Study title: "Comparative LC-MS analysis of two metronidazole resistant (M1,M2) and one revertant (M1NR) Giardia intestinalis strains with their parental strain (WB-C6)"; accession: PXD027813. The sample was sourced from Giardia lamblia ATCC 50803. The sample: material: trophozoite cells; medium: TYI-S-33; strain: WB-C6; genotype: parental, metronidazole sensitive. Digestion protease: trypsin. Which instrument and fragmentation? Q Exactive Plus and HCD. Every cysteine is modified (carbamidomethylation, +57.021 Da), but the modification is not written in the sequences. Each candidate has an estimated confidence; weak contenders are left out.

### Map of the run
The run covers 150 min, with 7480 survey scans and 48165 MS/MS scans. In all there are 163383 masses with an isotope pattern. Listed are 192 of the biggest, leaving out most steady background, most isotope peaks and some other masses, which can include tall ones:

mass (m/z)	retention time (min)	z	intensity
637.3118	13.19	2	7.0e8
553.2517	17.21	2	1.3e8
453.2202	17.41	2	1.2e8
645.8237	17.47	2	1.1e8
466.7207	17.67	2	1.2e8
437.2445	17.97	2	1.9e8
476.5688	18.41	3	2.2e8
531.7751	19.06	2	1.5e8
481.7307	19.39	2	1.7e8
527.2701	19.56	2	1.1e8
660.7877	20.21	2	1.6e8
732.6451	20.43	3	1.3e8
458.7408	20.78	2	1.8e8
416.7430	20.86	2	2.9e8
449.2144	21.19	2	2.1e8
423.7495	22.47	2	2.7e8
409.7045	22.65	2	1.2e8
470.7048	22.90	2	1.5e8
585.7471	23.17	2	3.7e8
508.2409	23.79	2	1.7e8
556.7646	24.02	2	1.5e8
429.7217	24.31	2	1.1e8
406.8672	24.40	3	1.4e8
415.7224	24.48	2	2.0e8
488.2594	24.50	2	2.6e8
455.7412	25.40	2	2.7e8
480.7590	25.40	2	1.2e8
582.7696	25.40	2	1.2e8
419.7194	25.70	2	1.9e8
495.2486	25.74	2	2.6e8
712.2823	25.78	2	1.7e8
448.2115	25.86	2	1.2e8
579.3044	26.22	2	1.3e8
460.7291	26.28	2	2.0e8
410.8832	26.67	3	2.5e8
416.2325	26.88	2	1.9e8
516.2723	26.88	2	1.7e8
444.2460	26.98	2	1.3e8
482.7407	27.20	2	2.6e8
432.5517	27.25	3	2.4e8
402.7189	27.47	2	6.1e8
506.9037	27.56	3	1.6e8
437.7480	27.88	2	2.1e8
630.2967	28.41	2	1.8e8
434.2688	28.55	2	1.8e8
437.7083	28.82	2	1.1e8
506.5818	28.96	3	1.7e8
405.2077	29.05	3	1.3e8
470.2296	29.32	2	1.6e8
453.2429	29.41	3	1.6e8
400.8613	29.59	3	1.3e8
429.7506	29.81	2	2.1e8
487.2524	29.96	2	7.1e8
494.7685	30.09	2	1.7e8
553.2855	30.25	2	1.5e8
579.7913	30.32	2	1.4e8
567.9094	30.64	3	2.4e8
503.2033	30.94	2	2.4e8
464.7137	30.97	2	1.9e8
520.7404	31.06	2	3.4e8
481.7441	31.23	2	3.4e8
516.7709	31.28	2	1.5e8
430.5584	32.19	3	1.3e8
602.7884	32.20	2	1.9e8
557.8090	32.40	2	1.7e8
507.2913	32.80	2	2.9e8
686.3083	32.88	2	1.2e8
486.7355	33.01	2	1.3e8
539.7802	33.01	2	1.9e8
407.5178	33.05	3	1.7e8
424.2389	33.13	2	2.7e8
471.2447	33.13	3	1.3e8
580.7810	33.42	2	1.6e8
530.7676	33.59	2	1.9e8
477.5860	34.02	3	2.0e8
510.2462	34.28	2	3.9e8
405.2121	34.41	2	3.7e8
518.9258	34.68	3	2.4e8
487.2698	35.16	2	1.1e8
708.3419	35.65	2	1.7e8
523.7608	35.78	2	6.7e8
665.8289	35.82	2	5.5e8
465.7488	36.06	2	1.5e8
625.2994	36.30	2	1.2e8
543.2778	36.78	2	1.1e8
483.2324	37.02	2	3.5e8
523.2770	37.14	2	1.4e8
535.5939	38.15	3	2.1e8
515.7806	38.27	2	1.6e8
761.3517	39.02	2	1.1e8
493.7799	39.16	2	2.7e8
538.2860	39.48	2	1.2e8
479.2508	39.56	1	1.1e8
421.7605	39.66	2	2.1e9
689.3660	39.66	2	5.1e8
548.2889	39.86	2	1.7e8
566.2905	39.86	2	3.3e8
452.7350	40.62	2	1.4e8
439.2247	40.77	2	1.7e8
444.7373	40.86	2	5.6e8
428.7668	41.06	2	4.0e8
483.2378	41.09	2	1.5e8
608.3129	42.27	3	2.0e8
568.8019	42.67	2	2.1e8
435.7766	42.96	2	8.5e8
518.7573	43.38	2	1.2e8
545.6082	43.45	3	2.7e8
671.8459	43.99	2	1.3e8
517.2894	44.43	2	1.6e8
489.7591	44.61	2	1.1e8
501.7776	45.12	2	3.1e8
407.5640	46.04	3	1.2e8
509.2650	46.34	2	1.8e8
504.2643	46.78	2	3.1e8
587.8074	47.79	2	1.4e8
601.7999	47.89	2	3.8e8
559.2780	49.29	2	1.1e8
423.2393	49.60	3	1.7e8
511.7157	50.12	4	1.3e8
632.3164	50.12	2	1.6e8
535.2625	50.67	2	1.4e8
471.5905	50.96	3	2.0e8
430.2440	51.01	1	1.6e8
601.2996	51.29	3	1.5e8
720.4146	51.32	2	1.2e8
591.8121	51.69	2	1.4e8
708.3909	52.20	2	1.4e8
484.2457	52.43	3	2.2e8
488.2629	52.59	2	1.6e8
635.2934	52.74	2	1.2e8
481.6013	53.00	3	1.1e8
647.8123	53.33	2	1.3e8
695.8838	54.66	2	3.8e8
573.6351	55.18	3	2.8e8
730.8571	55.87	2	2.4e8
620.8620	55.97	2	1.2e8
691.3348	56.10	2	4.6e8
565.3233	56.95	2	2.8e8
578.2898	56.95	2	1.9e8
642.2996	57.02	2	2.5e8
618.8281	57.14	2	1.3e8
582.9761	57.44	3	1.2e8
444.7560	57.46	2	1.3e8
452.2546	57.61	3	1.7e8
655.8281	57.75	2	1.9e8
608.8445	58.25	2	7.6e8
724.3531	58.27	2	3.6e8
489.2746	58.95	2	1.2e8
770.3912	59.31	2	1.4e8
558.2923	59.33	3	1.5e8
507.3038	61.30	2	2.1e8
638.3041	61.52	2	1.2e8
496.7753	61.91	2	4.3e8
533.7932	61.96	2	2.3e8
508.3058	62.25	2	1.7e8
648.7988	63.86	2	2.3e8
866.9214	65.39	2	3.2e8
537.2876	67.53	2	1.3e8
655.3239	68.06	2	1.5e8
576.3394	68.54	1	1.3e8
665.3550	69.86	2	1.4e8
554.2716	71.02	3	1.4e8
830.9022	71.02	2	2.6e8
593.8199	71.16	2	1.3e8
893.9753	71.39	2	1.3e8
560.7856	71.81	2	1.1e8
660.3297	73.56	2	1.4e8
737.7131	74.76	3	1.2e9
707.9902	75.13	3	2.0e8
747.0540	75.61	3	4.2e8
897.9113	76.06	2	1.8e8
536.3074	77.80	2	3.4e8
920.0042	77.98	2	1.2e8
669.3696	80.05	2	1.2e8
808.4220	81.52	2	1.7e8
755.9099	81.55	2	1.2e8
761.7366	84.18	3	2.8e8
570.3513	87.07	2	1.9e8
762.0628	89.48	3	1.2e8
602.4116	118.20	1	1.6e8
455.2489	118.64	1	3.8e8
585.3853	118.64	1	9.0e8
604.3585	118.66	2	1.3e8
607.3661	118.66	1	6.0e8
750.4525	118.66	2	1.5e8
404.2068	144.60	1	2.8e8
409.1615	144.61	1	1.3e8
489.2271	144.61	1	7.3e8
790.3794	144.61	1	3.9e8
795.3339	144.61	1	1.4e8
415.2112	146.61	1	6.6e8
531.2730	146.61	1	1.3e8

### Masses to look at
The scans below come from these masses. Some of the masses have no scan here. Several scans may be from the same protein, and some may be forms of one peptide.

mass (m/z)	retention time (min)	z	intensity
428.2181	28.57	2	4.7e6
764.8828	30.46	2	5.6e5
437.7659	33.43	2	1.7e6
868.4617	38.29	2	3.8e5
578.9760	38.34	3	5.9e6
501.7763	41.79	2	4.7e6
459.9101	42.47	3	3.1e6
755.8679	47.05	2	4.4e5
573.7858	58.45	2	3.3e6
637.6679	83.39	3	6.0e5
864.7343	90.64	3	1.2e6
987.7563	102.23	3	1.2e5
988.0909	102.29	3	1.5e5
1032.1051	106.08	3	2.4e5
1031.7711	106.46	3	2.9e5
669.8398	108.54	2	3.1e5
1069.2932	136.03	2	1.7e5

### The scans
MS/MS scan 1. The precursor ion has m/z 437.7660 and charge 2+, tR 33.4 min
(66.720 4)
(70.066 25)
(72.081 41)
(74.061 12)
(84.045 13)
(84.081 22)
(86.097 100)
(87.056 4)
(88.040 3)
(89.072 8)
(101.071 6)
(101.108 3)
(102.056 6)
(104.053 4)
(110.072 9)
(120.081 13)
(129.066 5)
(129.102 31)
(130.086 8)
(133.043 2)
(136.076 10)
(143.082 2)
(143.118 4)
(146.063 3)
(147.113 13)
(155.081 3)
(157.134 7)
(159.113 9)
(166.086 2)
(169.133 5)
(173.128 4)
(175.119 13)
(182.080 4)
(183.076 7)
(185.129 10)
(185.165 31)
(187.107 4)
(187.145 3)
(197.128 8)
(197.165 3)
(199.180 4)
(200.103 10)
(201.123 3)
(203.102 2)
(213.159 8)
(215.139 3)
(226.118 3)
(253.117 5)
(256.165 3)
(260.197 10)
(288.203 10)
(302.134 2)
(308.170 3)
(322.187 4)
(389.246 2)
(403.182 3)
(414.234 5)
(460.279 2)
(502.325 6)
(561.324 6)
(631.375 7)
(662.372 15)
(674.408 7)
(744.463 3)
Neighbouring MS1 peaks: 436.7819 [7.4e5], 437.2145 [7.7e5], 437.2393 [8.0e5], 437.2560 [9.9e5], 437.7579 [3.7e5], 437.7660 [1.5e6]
Candidate sequences:
* LVTTAELK: 99%
Protein: phenylalanine--tRNA ligase (GL50803_0012162, A8BZP3)
Ions assigned: imm. V = 72.08, imm. T = 74.06, imm. E-H2O = 84.05, imm. K-NH3 = 84.08, imm. L/I = 86.10, imm. K = 101.11, imm. E = 102.06, y1-H2O = 129.10, y1-NH3 = 130.09, y1 = 147.11, a2 = 185.17, b2 = 213.16, y2 = 260.20, internal TAE = 302.13, internal TTAE = 403.18, y4 = 460.28, y5 = 561.32, y6 = 662.37

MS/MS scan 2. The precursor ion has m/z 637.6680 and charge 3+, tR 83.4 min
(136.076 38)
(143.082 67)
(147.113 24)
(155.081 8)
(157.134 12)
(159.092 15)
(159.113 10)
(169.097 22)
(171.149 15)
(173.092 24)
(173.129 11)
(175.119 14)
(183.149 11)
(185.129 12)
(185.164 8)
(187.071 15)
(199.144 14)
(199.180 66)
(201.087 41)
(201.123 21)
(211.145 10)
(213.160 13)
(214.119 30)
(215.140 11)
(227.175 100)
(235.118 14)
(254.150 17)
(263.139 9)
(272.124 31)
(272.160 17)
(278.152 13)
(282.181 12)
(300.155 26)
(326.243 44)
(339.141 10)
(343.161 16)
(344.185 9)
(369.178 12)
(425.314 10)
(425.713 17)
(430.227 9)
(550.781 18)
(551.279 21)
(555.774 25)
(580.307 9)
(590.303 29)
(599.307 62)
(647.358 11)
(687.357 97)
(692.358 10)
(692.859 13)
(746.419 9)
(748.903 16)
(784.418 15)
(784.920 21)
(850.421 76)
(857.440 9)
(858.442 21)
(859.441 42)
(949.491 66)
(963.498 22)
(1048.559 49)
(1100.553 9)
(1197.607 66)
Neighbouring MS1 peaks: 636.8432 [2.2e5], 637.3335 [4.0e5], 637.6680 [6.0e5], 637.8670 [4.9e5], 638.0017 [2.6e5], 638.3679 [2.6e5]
Candidate sequences:
* AAAEALSVPHGELISWMK picked at isotope +1: 99%
Protein: phenylalanine--tRNA ligase (GL50803_0012162, A8BZP3)
Ions assigned: b2 = 143.08, y1 = 147.11, imm. W = 159.09, b3 = 214.12, internal ALS-H2O = 254.15, internal AAE = 272.12, internal ALS = 272.16, y2 = 278.15, internal GEL = 300.16, b4 = 343.16, y9^2 = 550.78, y9^2 M+1 = 551.28, y10-H2O^2 = 590.30, y10^2 = 599.31, y12^2 = 692.36, y12^2 M+1 = 692.86, y13^2 = 748.90, y14^2 = 784.42, y14^2 M+1 = 784.92, y8 = 963.50, y9 = 1100.55, y10 = 1197.61

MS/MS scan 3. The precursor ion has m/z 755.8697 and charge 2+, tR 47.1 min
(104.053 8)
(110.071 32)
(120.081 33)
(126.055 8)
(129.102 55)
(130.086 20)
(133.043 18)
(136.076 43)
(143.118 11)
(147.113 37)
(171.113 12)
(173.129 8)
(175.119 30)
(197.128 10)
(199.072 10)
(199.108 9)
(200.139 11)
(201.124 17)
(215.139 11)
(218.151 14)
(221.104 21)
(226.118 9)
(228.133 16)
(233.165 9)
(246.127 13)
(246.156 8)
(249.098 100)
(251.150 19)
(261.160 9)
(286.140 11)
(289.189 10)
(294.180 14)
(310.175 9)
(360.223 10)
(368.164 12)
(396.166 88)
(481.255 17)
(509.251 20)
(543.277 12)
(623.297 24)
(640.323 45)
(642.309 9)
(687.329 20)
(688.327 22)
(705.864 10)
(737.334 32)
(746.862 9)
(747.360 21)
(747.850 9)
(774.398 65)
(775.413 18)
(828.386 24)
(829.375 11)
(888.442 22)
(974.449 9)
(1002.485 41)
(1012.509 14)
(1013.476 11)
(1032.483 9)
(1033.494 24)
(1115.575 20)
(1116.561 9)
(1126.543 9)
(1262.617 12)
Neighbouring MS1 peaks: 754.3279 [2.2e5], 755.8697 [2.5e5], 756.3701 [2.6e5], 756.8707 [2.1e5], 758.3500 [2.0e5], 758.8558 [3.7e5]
Candidate sequences:
* (pyro)-QHFLNNPSTEAAAK: 99%
Protein: phenylalanine--tRNA ligase (GL50803_0012162, A8BZP3)
Ions assigned: imm. H = 110.07, imm. F = 120.08, y1-H2O = 129.10, y1-NH3 = 130.09, y1 = 147.11, y2-H2O = 200.14, y2-NH3 = 201.12, y2 = 218.15, a2 = 221.10, internal LN = 228.13, internal FL-CO = 233.17, b2 = 249.10, internal FL = 261.16, internal PST = 286.14, y3 = 289.19, y4 = 360.22, b3 = 396.17, a4 = 481.26, b4 = 509.25, b5 = 623.30, b6 = 737.33, p-H2O^2 = 746.86, p-NH3^2 = 747.36, y8 = 774.40, y9 = 888.44, y10 = 1002.49, y11 = 1115.58

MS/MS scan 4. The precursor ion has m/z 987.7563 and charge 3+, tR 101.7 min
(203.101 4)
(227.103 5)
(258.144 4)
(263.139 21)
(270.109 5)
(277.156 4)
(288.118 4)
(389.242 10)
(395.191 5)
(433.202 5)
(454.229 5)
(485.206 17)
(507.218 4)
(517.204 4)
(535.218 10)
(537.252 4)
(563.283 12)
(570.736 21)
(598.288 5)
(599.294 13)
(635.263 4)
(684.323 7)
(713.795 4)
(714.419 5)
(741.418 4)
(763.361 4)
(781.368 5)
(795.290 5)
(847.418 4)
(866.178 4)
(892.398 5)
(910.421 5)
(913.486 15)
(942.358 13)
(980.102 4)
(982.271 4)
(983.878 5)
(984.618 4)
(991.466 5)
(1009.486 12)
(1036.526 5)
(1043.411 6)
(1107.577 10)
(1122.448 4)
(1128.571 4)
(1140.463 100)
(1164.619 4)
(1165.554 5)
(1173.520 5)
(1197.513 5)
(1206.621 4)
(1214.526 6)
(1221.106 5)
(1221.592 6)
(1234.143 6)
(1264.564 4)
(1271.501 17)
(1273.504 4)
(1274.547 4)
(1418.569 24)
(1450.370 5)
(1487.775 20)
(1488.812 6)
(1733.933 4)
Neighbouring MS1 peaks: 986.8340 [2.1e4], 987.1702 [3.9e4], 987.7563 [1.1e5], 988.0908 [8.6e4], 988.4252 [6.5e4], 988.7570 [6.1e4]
Candidate sequences:
* FDNSAPEPAGEVTEVFMPTFCSDEER: 90%
Protein: peptidylprolyl isomerase (GL50803_003643, A8BAF3)
Ions assigned: internal PE = 227.10, internal APEP = 395.19, y3 = 433.20, internal PAGEV = 454.23, a5 = 507.22, b5-H2O = 517.20, b5 = 535.22, y9^2 = 570.74, y5 = 635.26, y6 = 795.29, y7 = 942.36, y8 = 1043.41, y9-H2O = 1122.45, y9 = 1140.46, b12-NH3 = 1197.51, b12 = 1214.53, y10 = 1271.50, y11 = 1418.57

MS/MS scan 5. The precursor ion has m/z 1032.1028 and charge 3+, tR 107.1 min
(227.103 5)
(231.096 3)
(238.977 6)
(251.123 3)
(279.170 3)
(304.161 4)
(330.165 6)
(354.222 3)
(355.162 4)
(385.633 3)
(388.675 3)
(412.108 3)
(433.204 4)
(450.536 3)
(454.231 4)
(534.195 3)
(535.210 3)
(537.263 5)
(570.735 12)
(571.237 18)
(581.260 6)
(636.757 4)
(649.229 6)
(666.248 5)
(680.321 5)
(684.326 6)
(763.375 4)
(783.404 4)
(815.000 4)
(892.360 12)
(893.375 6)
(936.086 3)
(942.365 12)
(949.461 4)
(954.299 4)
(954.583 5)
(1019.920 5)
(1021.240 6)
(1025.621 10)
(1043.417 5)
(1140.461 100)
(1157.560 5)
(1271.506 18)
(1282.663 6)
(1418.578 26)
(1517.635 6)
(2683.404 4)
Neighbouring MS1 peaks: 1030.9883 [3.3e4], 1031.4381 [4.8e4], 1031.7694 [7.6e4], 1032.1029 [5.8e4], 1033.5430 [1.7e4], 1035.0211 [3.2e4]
Candidate sequences:
* MFDNSAPEPAGEVTEVFMPTFCSDEER picked at isotope +2: 90%
Protein: peptidylprolyl isomerase (GL50803_003643, A8BAF3)
Ions assigned: internal PE = 227.10, internal TE = 231.10, a2 = 251.12, y2 = 304.16, internal EVT = 330.17, internal EPAG = 355.16, y3 = 433.20, internal PAGEV = 454.23, y9^2 = 570.74, y9^2 M+1 = 571.24, internal PEPAGE = 581.26, b6-NH3 = 649.23, b6 = 666.25, b8 = 892.36, y7 = 942.37, y8 = 1043.42, y9 = 1140.46, y10 = 1271.51, y11 = 1418.58, y12 = 1517.64

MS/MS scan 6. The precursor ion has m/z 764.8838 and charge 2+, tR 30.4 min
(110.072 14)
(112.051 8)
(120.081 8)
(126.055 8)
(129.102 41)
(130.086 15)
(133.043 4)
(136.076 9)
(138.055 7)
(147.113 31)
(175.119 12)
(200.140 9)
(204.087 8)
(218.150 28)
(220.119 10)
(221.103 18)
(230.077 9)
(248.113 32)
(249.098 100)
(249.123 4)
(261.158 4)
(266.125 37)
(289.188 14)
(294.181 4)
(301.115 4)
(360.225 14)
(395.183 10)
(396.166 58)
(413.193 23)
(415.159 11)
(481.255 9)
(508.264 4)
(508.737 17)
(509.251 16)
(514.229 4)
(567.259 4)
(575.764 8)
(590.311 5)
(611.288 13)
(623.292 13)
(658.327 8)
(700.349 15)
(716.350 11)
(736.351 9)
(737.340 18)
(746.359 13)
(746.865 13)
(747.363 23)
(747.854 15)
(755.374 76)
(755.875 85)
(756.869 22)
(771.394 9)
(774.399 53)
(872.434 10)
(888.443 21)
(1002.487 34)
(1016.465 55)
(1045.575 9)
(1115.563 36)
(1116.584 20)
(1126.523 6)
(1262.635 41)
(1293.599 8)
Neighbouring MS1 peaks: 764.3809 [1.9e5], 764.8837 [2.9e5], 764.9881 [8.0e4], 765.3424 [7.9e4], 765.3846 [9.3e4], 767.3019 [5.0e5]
Candidate sequences:
* QHFLNNPSTEAAAK picked at isotope +1: 99%
Protein: phenylalanine--tRNA ligase (GL50803_0012162, A8BZP3)
Ions assigned: imm. H = 110.07, imm. F = 120.08, y1-H2O = 129.10, y1-NH3 = 130.09, y1 = 147.11, y2-H2O = 200.14, y2 = 218.15, b2-H2O = 248.11, b2-NH3 = 249.10, internal FL = 261.16, b2 = 266.13, y3 = 289.19, y4 = 360.23, b3-H2O = 395.18, b3-NH3 = 396.17, b3 = 413.19, b4-H2O = 508.26, b4-NH3 = 509.25, b10-H2O^2 = 575.76, y6 = 590.31, b11-H2O^2 = 611.29, b5-NH3 = 623.29, y13^2 = 700.35, b6-H2O = 736.35, b6-NH3 = 737.34, p-H2O^2 = 755.37, p-NH3^2 = 755.88, y8 = 774.40, y9 = 888.44, y10 = 1002.49, y11 = 1115.56, y12 = 1262.64, b12-NH3 = 1293.60

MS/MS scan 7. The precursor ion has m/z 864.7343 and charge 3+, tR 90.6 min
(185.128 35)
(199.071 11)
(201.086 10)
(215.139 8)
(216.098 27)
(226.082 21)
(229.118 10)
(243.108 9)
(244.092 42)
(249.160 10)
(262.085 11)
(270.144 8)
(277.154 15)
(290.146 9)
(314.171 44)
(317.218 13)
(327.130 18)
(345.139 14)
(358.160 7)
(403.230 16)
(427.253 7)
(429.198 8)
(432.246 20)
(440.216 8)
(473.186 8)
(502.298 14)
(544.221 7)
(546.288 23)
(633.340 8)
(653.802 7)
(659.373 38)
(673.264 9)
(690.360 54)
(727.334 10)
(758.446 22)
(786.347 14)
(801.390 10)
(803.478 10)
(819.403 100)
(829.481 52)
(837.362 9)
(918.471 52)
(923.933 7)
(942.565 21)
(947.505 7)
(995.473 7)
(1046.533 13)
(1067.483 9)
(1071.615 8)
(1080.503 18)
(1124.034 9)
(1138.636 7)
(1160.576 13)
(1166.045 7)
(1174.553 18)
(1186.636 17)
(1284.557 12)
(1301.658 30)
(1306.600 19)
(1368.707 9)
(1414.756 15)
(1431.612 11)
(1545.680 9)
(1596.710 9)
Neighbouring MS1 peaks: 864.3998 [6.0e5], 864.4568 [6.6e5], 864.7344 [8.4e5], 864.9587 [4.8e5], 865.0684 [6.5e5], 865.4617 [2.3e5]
Candidate sequences:
* NETLDATHLCEFNQVEGMVIDR picked at isotope +1: 99%
Protein: phenylalanine--tRNA ligase (GL50803_0012162, A8BZP3)
Ions assigned: internal TL = 215.14, a2 = 216.10, b2-H2O = 226.08, internal LD = 229.12, internal NQ = 243.11, b2 = 244.09, y2 = 290.15, b3-H2O = 327.13, b3 = 345.14, y3 = 403.23, b4-H2O = 440.22, y4 = 502.30, y5 = 633.34, y6 = 690.36, b7-H2O = 727.33, y7-H2O = 801.39, y7 = 819.40, b14^2 = 837.36, y8 = 918.47, y15^2 = 923.93, b9 = 995.47, y9 = 1046.53, y18^2 = 1067.48, y19^2 = 1124.03, y10 = 1160.58, y20-NH3^2 = 1166.05, y20^2 = 1174.55, b11 = 1284.56, b12 = 1431.61, b13 = 1545.68, y13 = 1596.71

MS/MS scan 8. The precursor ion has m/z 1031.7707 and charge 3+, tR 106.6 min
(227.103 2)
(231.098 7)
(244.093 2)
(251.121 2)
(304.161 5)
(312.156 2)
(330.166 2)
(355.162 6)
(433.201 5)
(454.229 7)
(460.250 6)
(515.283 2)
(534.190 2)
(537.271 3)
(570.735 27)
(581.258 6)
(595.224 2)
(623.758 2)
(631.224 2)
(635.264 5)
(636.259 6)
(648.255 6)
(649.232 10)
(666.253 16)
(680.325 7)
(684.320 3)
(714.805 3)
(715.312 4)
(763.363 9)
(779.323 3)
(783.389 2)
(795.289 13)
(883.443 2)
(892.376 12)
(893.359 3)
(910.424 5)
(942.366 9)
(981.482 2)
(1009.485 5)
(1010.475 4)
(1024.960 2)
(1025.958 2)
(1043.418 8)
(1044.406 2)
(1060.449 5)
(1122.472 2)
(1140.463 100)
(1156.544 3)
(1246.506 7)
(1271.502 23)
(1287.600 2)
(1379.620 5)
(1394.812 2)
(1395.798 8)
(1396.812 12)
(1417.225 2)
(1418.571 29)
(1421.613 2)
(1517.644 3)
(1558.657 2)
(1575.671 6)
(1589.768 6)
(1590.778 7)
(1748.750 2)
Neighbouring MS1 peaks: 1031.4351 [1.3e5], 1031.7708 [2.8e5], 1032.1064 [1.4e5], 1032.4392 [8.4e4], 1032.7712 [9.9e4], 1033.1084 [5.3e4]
Candidate sequences:
* MFDNSAPEPAGEVTEVFMPTFCSDEER picked at isotope +1: 99%
Protein: peptidylprolyl isomerase (GL50803_003643, A8BAF3)
Ions assigned: internal PE = 227.10, internal TE = 231.10, a2 = 251.12, y2 = 304.16, internal EVT-H2O = 312.16, internal EVT = 330.17, internal EPAG = 355.16, y3 = 433.20, internal PAGEV = 454.23, y9^2 = 570.74, internal PEPAGE = 581.26, b5 = 595.22, y5 = 635.26, y10^2 = 636.26, b6-H2O = 648.26, b6-NH3 = 649.23, b6 = 666.25, y6 = 795.29, y7 = 942.37, y8 = 1043.42, b10 = 1060.45, y9-H2O = 1122.47, y9 = 1140.46, b12 = 1246.51, y10 = 1271.50, y11 = 1418.57, y12 = 1517.64, b15-NH3 = 1558.66, b15 = 1575.67

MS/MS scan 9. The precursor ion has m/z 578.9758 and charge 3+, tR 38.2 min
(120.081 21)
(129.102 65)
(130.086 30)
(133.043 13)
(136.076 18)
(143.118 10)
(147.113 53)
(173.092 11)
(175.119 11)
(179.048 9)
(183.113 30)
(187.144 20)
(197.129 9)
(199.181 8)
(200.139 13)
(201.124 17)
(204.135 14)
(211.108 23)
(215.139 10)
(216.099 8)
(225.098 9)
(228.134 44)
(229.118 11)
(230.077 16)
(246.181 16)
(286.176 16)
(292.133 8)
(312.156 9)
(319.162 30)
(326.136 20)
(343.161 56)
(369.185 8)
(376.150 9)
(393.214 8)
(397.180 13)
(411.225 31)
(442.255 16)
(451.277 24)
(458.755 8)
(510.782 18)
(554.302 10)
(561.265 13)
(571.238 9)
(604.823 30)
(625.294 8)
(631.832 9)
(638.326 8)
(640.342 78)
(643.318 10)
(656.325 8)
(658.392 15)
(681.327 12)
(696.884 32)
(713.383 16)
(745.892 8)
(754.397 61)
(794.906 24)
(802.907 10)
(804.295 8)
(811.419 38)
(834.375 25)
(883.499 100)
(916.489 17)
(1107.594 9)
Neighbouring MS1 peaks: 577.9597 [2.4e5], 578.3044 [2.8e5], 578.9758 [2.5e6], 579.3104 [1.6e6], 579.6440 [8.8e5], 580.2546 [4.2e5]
Candidate sequences:
* LNDLATSHPQGQGGLVK: 99%
Protein: phenylalanine--tRNA ligase (GL50803_0012162, A8BZP3)
Ions assigned: y1-H2O = 129.10, y1-NH3 = 130.09, y1 = 147.11, internal AT = 173.09, a2 = 200.14, internal DL-CO = 201.12, b2-NH3 = 211.11, internal SH = 225.10, b2 = 228.13, internal DL = 229.12, internal ND = 230.08, y2 = 246.18, internal LAT = 286.18, b3-NH3 = 326.14, b3 = 343.16, internal ATSH = 397.18, y9^2 = 442.26, y10^2 = 510.78, y11^2 = 554.30, y12^2 = 604.82, y13-NH3^2 = 631.83, y13^2 = 640.34, y7 = 658.39, y14^2 = 696.88, y15^2 = 754.40, b16^2 = 794.91, y16-NH3^2 = 802.91, y16^2 = 811.42, y9 = 883.50, y11 = 1107.59

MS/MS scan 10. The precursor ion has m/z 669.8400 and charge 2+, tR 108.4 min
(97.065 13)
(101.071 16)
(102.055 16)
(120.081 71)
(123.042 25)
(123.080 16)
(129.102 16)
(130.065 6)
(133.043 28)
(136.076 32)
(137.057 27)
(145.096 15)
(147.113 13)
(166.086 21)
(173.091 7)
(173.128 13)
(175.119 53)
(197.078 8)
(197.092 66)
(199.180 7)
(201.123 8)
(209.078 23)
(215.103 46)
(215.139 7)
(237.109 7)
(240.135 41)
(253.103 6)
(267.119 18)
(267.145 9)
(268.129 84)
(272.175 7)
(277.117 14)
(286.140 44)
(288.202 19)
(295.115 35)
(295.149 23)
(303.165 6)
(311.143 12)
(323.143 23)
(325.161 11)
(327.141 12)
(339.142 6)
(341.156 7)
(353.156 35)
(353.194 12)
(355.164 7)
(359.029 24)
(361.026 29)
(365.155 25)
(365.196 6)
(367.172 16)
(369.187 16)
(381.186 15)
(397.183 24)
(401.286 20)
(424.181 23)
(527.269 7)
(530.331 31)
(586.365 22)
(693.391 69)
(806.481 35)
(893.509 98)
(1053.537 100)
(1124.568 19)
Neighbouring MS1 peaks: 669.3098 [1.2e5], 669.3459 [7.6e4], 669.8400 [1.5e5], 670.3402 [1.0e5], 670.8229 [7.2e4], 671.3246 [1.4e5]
Candidate sequences:
* (ac)-ATACSLYELLR: 99%
Protein: phenylalanine--tRNA ligase (GL50803_0012162, A8BZP3)
Ions assigned: imm. E = 102.06, imm. C(cam) = 133.04, imm. Y = 136.08, internal TA-CO = 145.10, internal TA = 173.09, internal SL-CO = 173.13, y1 = 175.12, b2-H2O = 197.09, internal SL = 201.12, b2 = 215.10, b3-H2O = 268.13, b3 = 286.14, y2 = 288.20, y3 = 401.29, y8^2 = 527.27, y4 = 530.33, y5 = 693.39, y6 = 806.48, y7 = 893.51, y8 = 1053.54, y9 = 1124.57

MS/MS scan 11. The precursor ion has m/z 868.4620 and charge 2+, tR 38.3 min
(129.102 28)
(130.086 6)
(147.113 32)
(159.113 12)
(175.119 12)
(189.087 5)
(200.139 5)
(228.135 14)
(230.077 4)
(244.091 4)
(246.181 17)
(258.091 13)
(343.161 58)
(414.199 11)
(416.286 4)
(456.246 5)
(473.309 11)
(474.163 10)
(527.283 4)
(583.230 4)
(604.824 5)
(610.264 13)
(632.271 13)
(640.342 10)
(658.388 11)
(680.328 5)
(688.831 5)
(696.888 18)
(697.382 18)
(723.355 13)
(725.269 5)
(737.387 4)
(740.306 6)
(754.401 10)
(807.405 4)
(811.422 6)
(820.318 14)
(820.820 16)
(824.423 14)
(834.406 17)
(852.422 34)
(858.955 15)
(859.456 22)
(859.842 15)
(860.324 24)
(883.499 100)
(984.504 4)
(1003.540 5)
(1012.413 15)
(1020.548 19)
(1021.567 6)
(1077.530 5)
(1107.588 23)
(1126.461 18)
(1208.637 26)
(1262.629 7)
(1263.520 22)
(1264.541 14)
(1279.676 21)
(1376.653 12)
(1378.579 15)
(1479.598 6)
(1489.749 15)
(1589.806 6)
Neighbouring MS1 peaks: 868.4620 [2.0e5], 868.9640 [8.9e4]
Candidate sequences:
* LNDLATSHPQGQGGLVK picked at isotope +1: 99%
Protein: phenylalanine--tRNA ligase (GL50803_0012162, A8BZP3)
Ions assigned: y1-H2O = 129.10, y1-NH3 = 130.09, y1 = 147.11, internal TS = 189.09, a2 = 200.14, b2 = 228.14, internal ND = 230.08, y2 = 246.18, b3 = 343.16, internal NDLA = 414.20, y4 = 416.29, b4 = 456.25, y5 = 473.31, b5 = 527.28, y12^2 = 604.82, y13^2 = 640.34, y7 = 658.39, b14^2 = 688.83, y14^2 = 696.89, y15^2 = 754.40, y16^2 = 811.42, a8 = 824.42, b8-H2O = 834.41, b8 = 852.42, p-H2O^2 = 858.96, p-NH3^2 = 859.46, y9 = 883.50, y10-NH3 = 1003.54, b10 = 1077.53, y11 = 1107.59, y12 = 1208.64, y13 = 1279.68, b14 = 1376.65, b15 = 1489.75

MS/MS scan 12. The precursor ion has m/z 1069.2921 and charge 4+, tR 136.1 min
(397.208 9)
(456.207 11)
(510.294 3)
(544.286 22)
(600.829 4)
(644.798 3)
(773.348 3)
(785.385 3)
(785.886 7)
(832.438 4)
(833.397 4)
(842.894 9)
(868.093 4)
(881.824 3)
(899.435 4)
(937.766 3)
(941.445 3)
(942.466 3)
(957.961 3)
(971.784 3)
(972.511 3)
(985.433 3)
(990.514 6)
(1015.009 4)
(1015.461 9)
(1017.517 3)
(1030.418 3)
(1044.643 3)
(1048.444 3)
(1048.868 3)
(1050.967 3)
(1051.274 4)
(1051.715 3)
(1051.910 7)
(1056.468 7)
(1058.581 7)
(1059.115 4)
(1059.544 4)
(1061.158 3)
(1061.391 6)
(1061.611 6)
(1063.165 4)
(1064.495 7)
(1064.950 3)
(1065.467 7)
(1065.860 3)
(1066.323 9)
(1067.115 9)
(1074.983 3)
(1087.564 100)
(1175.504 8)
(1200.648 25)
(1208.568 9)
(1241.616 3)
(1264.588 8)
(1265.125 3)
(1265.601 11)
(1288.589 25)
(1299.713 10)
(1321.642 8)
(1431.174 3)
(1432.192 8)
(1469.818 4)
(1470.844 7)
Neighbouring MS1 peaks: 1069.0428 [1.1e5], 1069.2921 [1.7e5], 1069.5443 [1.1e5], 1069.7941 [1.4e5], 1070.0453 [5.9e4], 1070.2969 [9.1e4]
Candidate sequences:
* KDPDPGYELCLPLADISDDTQALLYGLVIPGTTDLVQEK picked at isotope +1: 90%
Protein: phenylalanine--tRNA ligase (GL50803_0012162, A8BZP3)
Ions assigned: internal PLAD = 397.21, b4 = 456.21, internal PLADI = 510.29, y10^2 = 544.29, y11^2 = 600.83, b11^2 = 644.80, b7 = 773.35, b14^2 = 785.39, b14^2 M+1 = 785.89, y7 = 832.44, b15^2 = 842.89, b16^2 = 899.44, y9-H2O = 972.51, y9 = 990.51, b9 = 1015.46, y10 = 1087.56, b10 = 1175.50, y11 = 1200.65, b23^2 = 1264.59, b11 = 1288.59, y12 = 1299.71, b26^2 = 1431.17, y14 = 1469.82

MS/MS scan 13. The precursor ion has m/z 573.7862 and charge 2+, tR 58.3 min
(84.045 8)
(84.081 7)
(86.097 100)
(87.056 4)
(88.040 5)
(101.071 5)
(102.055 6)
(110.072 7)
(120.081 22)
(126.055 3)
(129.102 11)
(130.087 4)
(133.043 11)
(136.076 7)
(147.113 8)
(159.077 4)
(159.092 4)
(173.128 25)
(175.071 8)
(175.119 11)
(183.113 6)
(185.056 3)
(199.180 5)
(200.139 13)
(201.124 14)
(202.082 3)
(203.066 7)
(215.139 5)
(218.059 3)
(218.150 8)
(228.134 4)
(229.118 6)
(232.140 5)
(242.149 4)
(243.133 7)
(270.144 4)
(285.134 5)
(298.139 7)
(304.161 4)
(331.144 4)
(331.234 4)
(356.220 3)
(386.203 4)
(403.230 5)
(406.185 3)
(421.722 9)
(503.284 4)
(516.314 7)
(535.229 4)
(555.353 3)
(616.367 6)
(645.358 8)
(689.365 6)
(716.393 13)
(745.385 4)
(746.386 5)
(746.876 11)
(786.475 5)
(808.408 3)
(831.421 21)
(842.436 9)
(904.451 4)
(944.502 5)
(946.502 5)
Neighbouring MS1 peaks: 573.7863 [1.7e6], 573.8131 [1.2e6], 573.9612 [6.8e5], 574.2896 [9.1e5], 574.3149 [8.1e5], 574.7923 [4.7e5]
Candidate sequences:
* DSLDAELVER: 99%
Protein: phenylalanine--tRNA ligase (GL50803_0012162, A8BZP3)
Ions assigned: imm. E-H2O = 84.05, imm. L/I = 86.10, a1 = 88.04, imm. E = 102.06, a2 = 175.07, y1 = 175.12, b2-H2O = 185.06, b2 = 203.07, b3-H2O = 298.14, y2 = 304.16, y3-NH3 = 386.20, y3 = 403.23, y4 = 516.31, y5 = 645.36, y6 = 716.39, y7 = 831.42, y8 = 944.50

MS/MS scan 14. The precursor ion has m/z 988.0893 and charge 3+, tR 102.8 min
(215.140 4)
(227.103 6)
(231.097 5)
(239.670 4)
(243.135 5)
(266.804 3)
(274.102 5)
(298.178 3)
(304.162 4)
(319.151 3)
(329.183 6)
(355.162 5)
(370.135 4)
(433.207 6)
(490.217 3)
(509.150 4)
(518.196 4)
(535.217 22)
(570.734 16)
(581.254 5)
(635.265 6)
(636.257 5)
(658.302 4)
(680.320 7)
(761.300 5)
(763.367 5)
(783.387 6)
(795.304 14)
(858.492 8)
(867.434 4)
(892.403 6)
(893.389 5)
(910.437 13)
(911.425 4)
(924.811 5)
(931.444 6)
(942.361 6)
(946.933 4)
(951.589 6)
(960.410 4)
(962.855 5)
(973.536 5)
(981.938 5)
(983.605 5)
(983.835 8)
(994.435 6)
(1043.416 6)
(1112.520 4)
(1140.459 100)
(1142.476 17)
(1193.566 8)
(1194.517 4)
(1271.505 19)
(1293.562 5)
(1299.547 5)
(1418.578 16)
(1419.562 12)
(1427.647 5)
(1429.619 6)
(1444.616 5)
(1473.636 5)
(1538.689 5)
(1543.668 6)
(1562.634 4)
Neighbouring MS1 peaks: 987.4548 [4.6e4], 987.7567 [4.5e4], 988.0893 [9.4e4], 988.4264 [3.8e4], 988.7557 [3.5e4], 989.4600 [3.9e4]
Candidate sequences:
* FDNSAPEPAGEVTEVFMPTFCSDEER picked at isotope +1: 90%
Protein: peptidylprolyl isomerase (GL50803_003643, A8BAF3)
Ions assigned: internal PE = 227.10, internal TE = 231.10, y2 = 304.16, internal EPAG = 355.16, y3 = 433.21, b5-NH3 = 518.20, b5 = 535.22, y9^2 = 570.73, internal PEPAGE = 581.25, y5 = 635.27, y10^2 = 636.26, b7 = 761.30, y6 = 795.30, y7 = 942.36, y8 = 1043.42, y9 = 1140.46, y10 = 1271.51, y11 = 1418.58, b14 = 1444.62, b15 = 1543.67

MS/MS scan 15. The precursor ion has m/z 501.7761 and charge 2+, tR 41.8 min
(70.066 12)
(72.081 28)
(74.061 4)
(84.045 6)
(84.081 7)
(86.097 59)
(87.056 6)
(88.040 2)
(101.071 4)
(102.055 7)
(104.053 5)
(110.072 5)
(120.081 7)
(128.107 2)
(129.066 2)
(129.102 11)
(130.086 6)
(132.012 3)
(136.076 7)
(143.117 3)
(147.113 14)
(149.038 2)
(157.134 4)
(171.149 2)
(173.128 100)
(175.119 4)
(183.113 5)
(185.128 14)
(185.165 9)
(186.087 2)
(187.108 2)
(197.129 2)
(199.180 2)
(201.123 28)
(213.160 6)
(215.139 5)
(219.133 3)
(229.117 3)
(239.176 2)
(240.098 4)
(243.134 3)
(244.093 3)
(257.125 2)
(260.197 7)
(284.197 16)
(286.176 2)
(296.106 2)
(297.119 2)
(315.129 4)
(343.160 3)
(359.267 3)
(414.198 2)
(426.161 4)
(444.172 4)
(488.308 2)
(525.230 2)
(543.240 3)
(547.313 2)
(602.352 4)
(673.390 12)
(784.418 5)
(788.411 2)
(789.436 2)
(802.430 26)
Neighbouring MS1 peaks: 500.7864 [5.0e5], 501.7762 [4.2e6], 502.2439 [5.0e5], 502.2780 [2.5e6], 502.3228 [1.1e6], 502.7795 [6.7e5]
Candidate sequences:
* SLEANEVLK: 99%
Protein: phenylalanine--tRNA ligase (GL50803_0012162, A8BZP3)
Ions assigned: imm. V = 72.08, imm. E-H2O = 84.05, imm. K-NH3 = 84.08, imm. L/I = 86.10, imm. N = 87.06, imm. E = 102.06, y1-H2O = 129.10, y1-NH3 = 130.09, y1 = 147.11, a2 = 173.13, b2-H2O = 183.11, internal VL-CO = 185.17, internal AN = 186.09, b2 = 201.12, internal VL = 213.16, internal LE-CO = 215.14, internal EV = 229.12, internal LE = 243.13, internal NE = 244.09, y2 = 260.20, internal EAN-H2O = 297.12, internal EAN = 315.13, internal NEV = 343.16, y3 = 359.27, internal ANEV = 414.20, internal EANE = 444.17, y4 = 488.31, y5 = 602.35, y6 = 673.39, y7-H2O = 784.42, y7 = 802.43

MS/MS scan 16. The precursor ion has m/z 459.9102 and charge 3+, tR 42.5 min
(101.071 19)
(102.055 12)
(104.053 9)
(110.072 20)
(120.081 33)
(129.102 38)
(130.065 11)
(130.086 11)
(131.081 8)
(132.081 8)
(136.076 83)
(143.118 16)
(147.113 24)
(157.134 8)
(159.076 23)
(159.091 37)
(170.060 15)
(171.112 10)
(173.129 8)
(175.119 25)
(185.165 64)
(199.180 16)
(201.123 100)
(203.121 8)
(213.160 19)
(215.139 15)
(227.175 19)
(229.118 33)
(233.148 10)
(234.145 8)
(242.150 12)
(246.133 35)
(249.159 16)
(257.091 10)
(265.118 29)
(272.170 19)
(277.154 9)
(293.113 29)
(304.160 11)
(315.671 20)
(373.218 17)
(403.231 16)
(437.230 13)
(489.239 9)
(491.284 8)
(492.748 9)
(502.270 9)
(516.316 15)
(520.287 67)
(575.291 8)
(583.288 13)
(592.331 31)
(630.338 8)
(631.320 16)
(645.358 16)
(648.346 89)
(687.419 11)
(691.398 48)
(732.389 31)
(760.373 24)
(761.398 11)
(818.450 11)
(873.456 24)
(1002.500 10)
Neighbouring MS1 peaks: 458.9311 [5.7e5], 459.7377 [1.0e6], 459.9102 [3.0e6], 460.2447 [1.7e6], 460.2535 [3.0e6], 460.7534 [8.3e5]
Candidate sequences:
* VLYEIGQHYQK: 99%
Protein: phenylalanine--tRNA ligase (GL50803_0012162, A8BZP3)
Ions assigned: imm. Q = 101.07, imm. E = 102.06, imm. H = 110.07, y1-H2O = 129.10, y1-NH3 = 130.09, imm. Y = 136.08, y1 = 147.11, a2 = 185.17, b2 = 213.16, y7^2 = 437.23, y8-H2O^2 = 492.75, y4 = 575.29, y9^2 = 583.29, y6 = 760.37, y7 = 873.46, y8 = 1002.50

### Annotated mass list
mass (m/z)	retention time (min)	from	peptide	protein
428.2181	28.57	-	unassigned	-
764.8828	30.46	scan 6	QHFLNNPSTEAAAK picked at isotope +1	phenylalanine--tRNA ligase (A8BZP3)
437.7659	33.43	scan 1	LVTTAELK	phenylalanine--tRNA ligase (A8BZP3)
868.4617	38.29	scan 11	LNDLATSHPQGQGGLVK picked at isotope +1	phenylalanine--tRNA ligase (A8BZP3)
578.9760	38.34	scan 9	LNDLATSHPQGQGGLVK	phenylalanine--tRNA ligase (A8BZP3)
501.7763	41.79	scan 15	SLEANEVLK	phenylalanine--tRNA ligase (A8BZP3)
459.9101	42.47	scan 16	VLYEIGQHYQK	phenylalanine--tRNA ligase (A8BZP3)
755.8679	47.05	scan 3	(pyro)-QHFLNNPSTEAAAK	phenylalanine--tRNA ligase (A8BZP3)
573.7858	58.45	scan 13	DSLDAELVER	phenylalanine--tRNA ligase (A8BZP3)
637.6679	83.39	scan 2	AAAEALSVPHGELISWMK picked at isotope +1	phenylalanine--tRNA ligase (A8BZP3)
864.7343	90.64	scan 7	NETLDATHLCEFNQVEGMVIDR picked at isotope +1	phenylalanine--tRNA ligase (A8BZP3)
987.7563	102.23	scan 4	FDNSAPEPAGEVTEVFMPTFCSDEER	peptidylprolyl isomerase (A8BAF3)
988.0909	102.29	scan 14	FDNSAPEPAGEVTEVFMPTFCSDEER picked at isotope +1	peptidylprolyl isomerase (A8BAF3)
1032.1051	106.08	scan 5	MFDNSAPEPAGEVTEVFMPTFCSDEER picked at isotope +2	peptidylprolyl isomerase (A8BAF3)
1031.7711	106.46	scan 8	MFDNSAPEPAGEVTEVFMPTFCSDEER picked at isotope +1	peptidylprolyl isomerase (A8BAF3)
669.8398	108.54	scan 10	(ac)-ATACSLYELLR	phenylalanine--tRNA ligase (A8BZP3)
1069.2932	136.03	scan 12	KDPDPGYELCLPLADISDDTQALLYGLVIPGTTDLVQEK picked at isotope +1	phenylalanine--tRNA ligase (A8BZP3)

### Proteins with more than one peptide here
- Scans 1, 2, 3, 6, 7, 9, 10, 11, 12, 13, 15 and 16: 10 peptides of phenylalanine--tRNA ligase (GL50803_0012162, A8BZP3). These scans cover residues 2-12, 21-47, 79-95, 129-167, 181-188, 216-229, 321-330, 372-382 and 400-421 of its 541 residues.
- Scans 4, 5, 8 and 14: 2 peptides of peptidylprolyl isomerase (GL50803_003643, A8BAF3). These scans cover residues 1-27 of its 338 residues.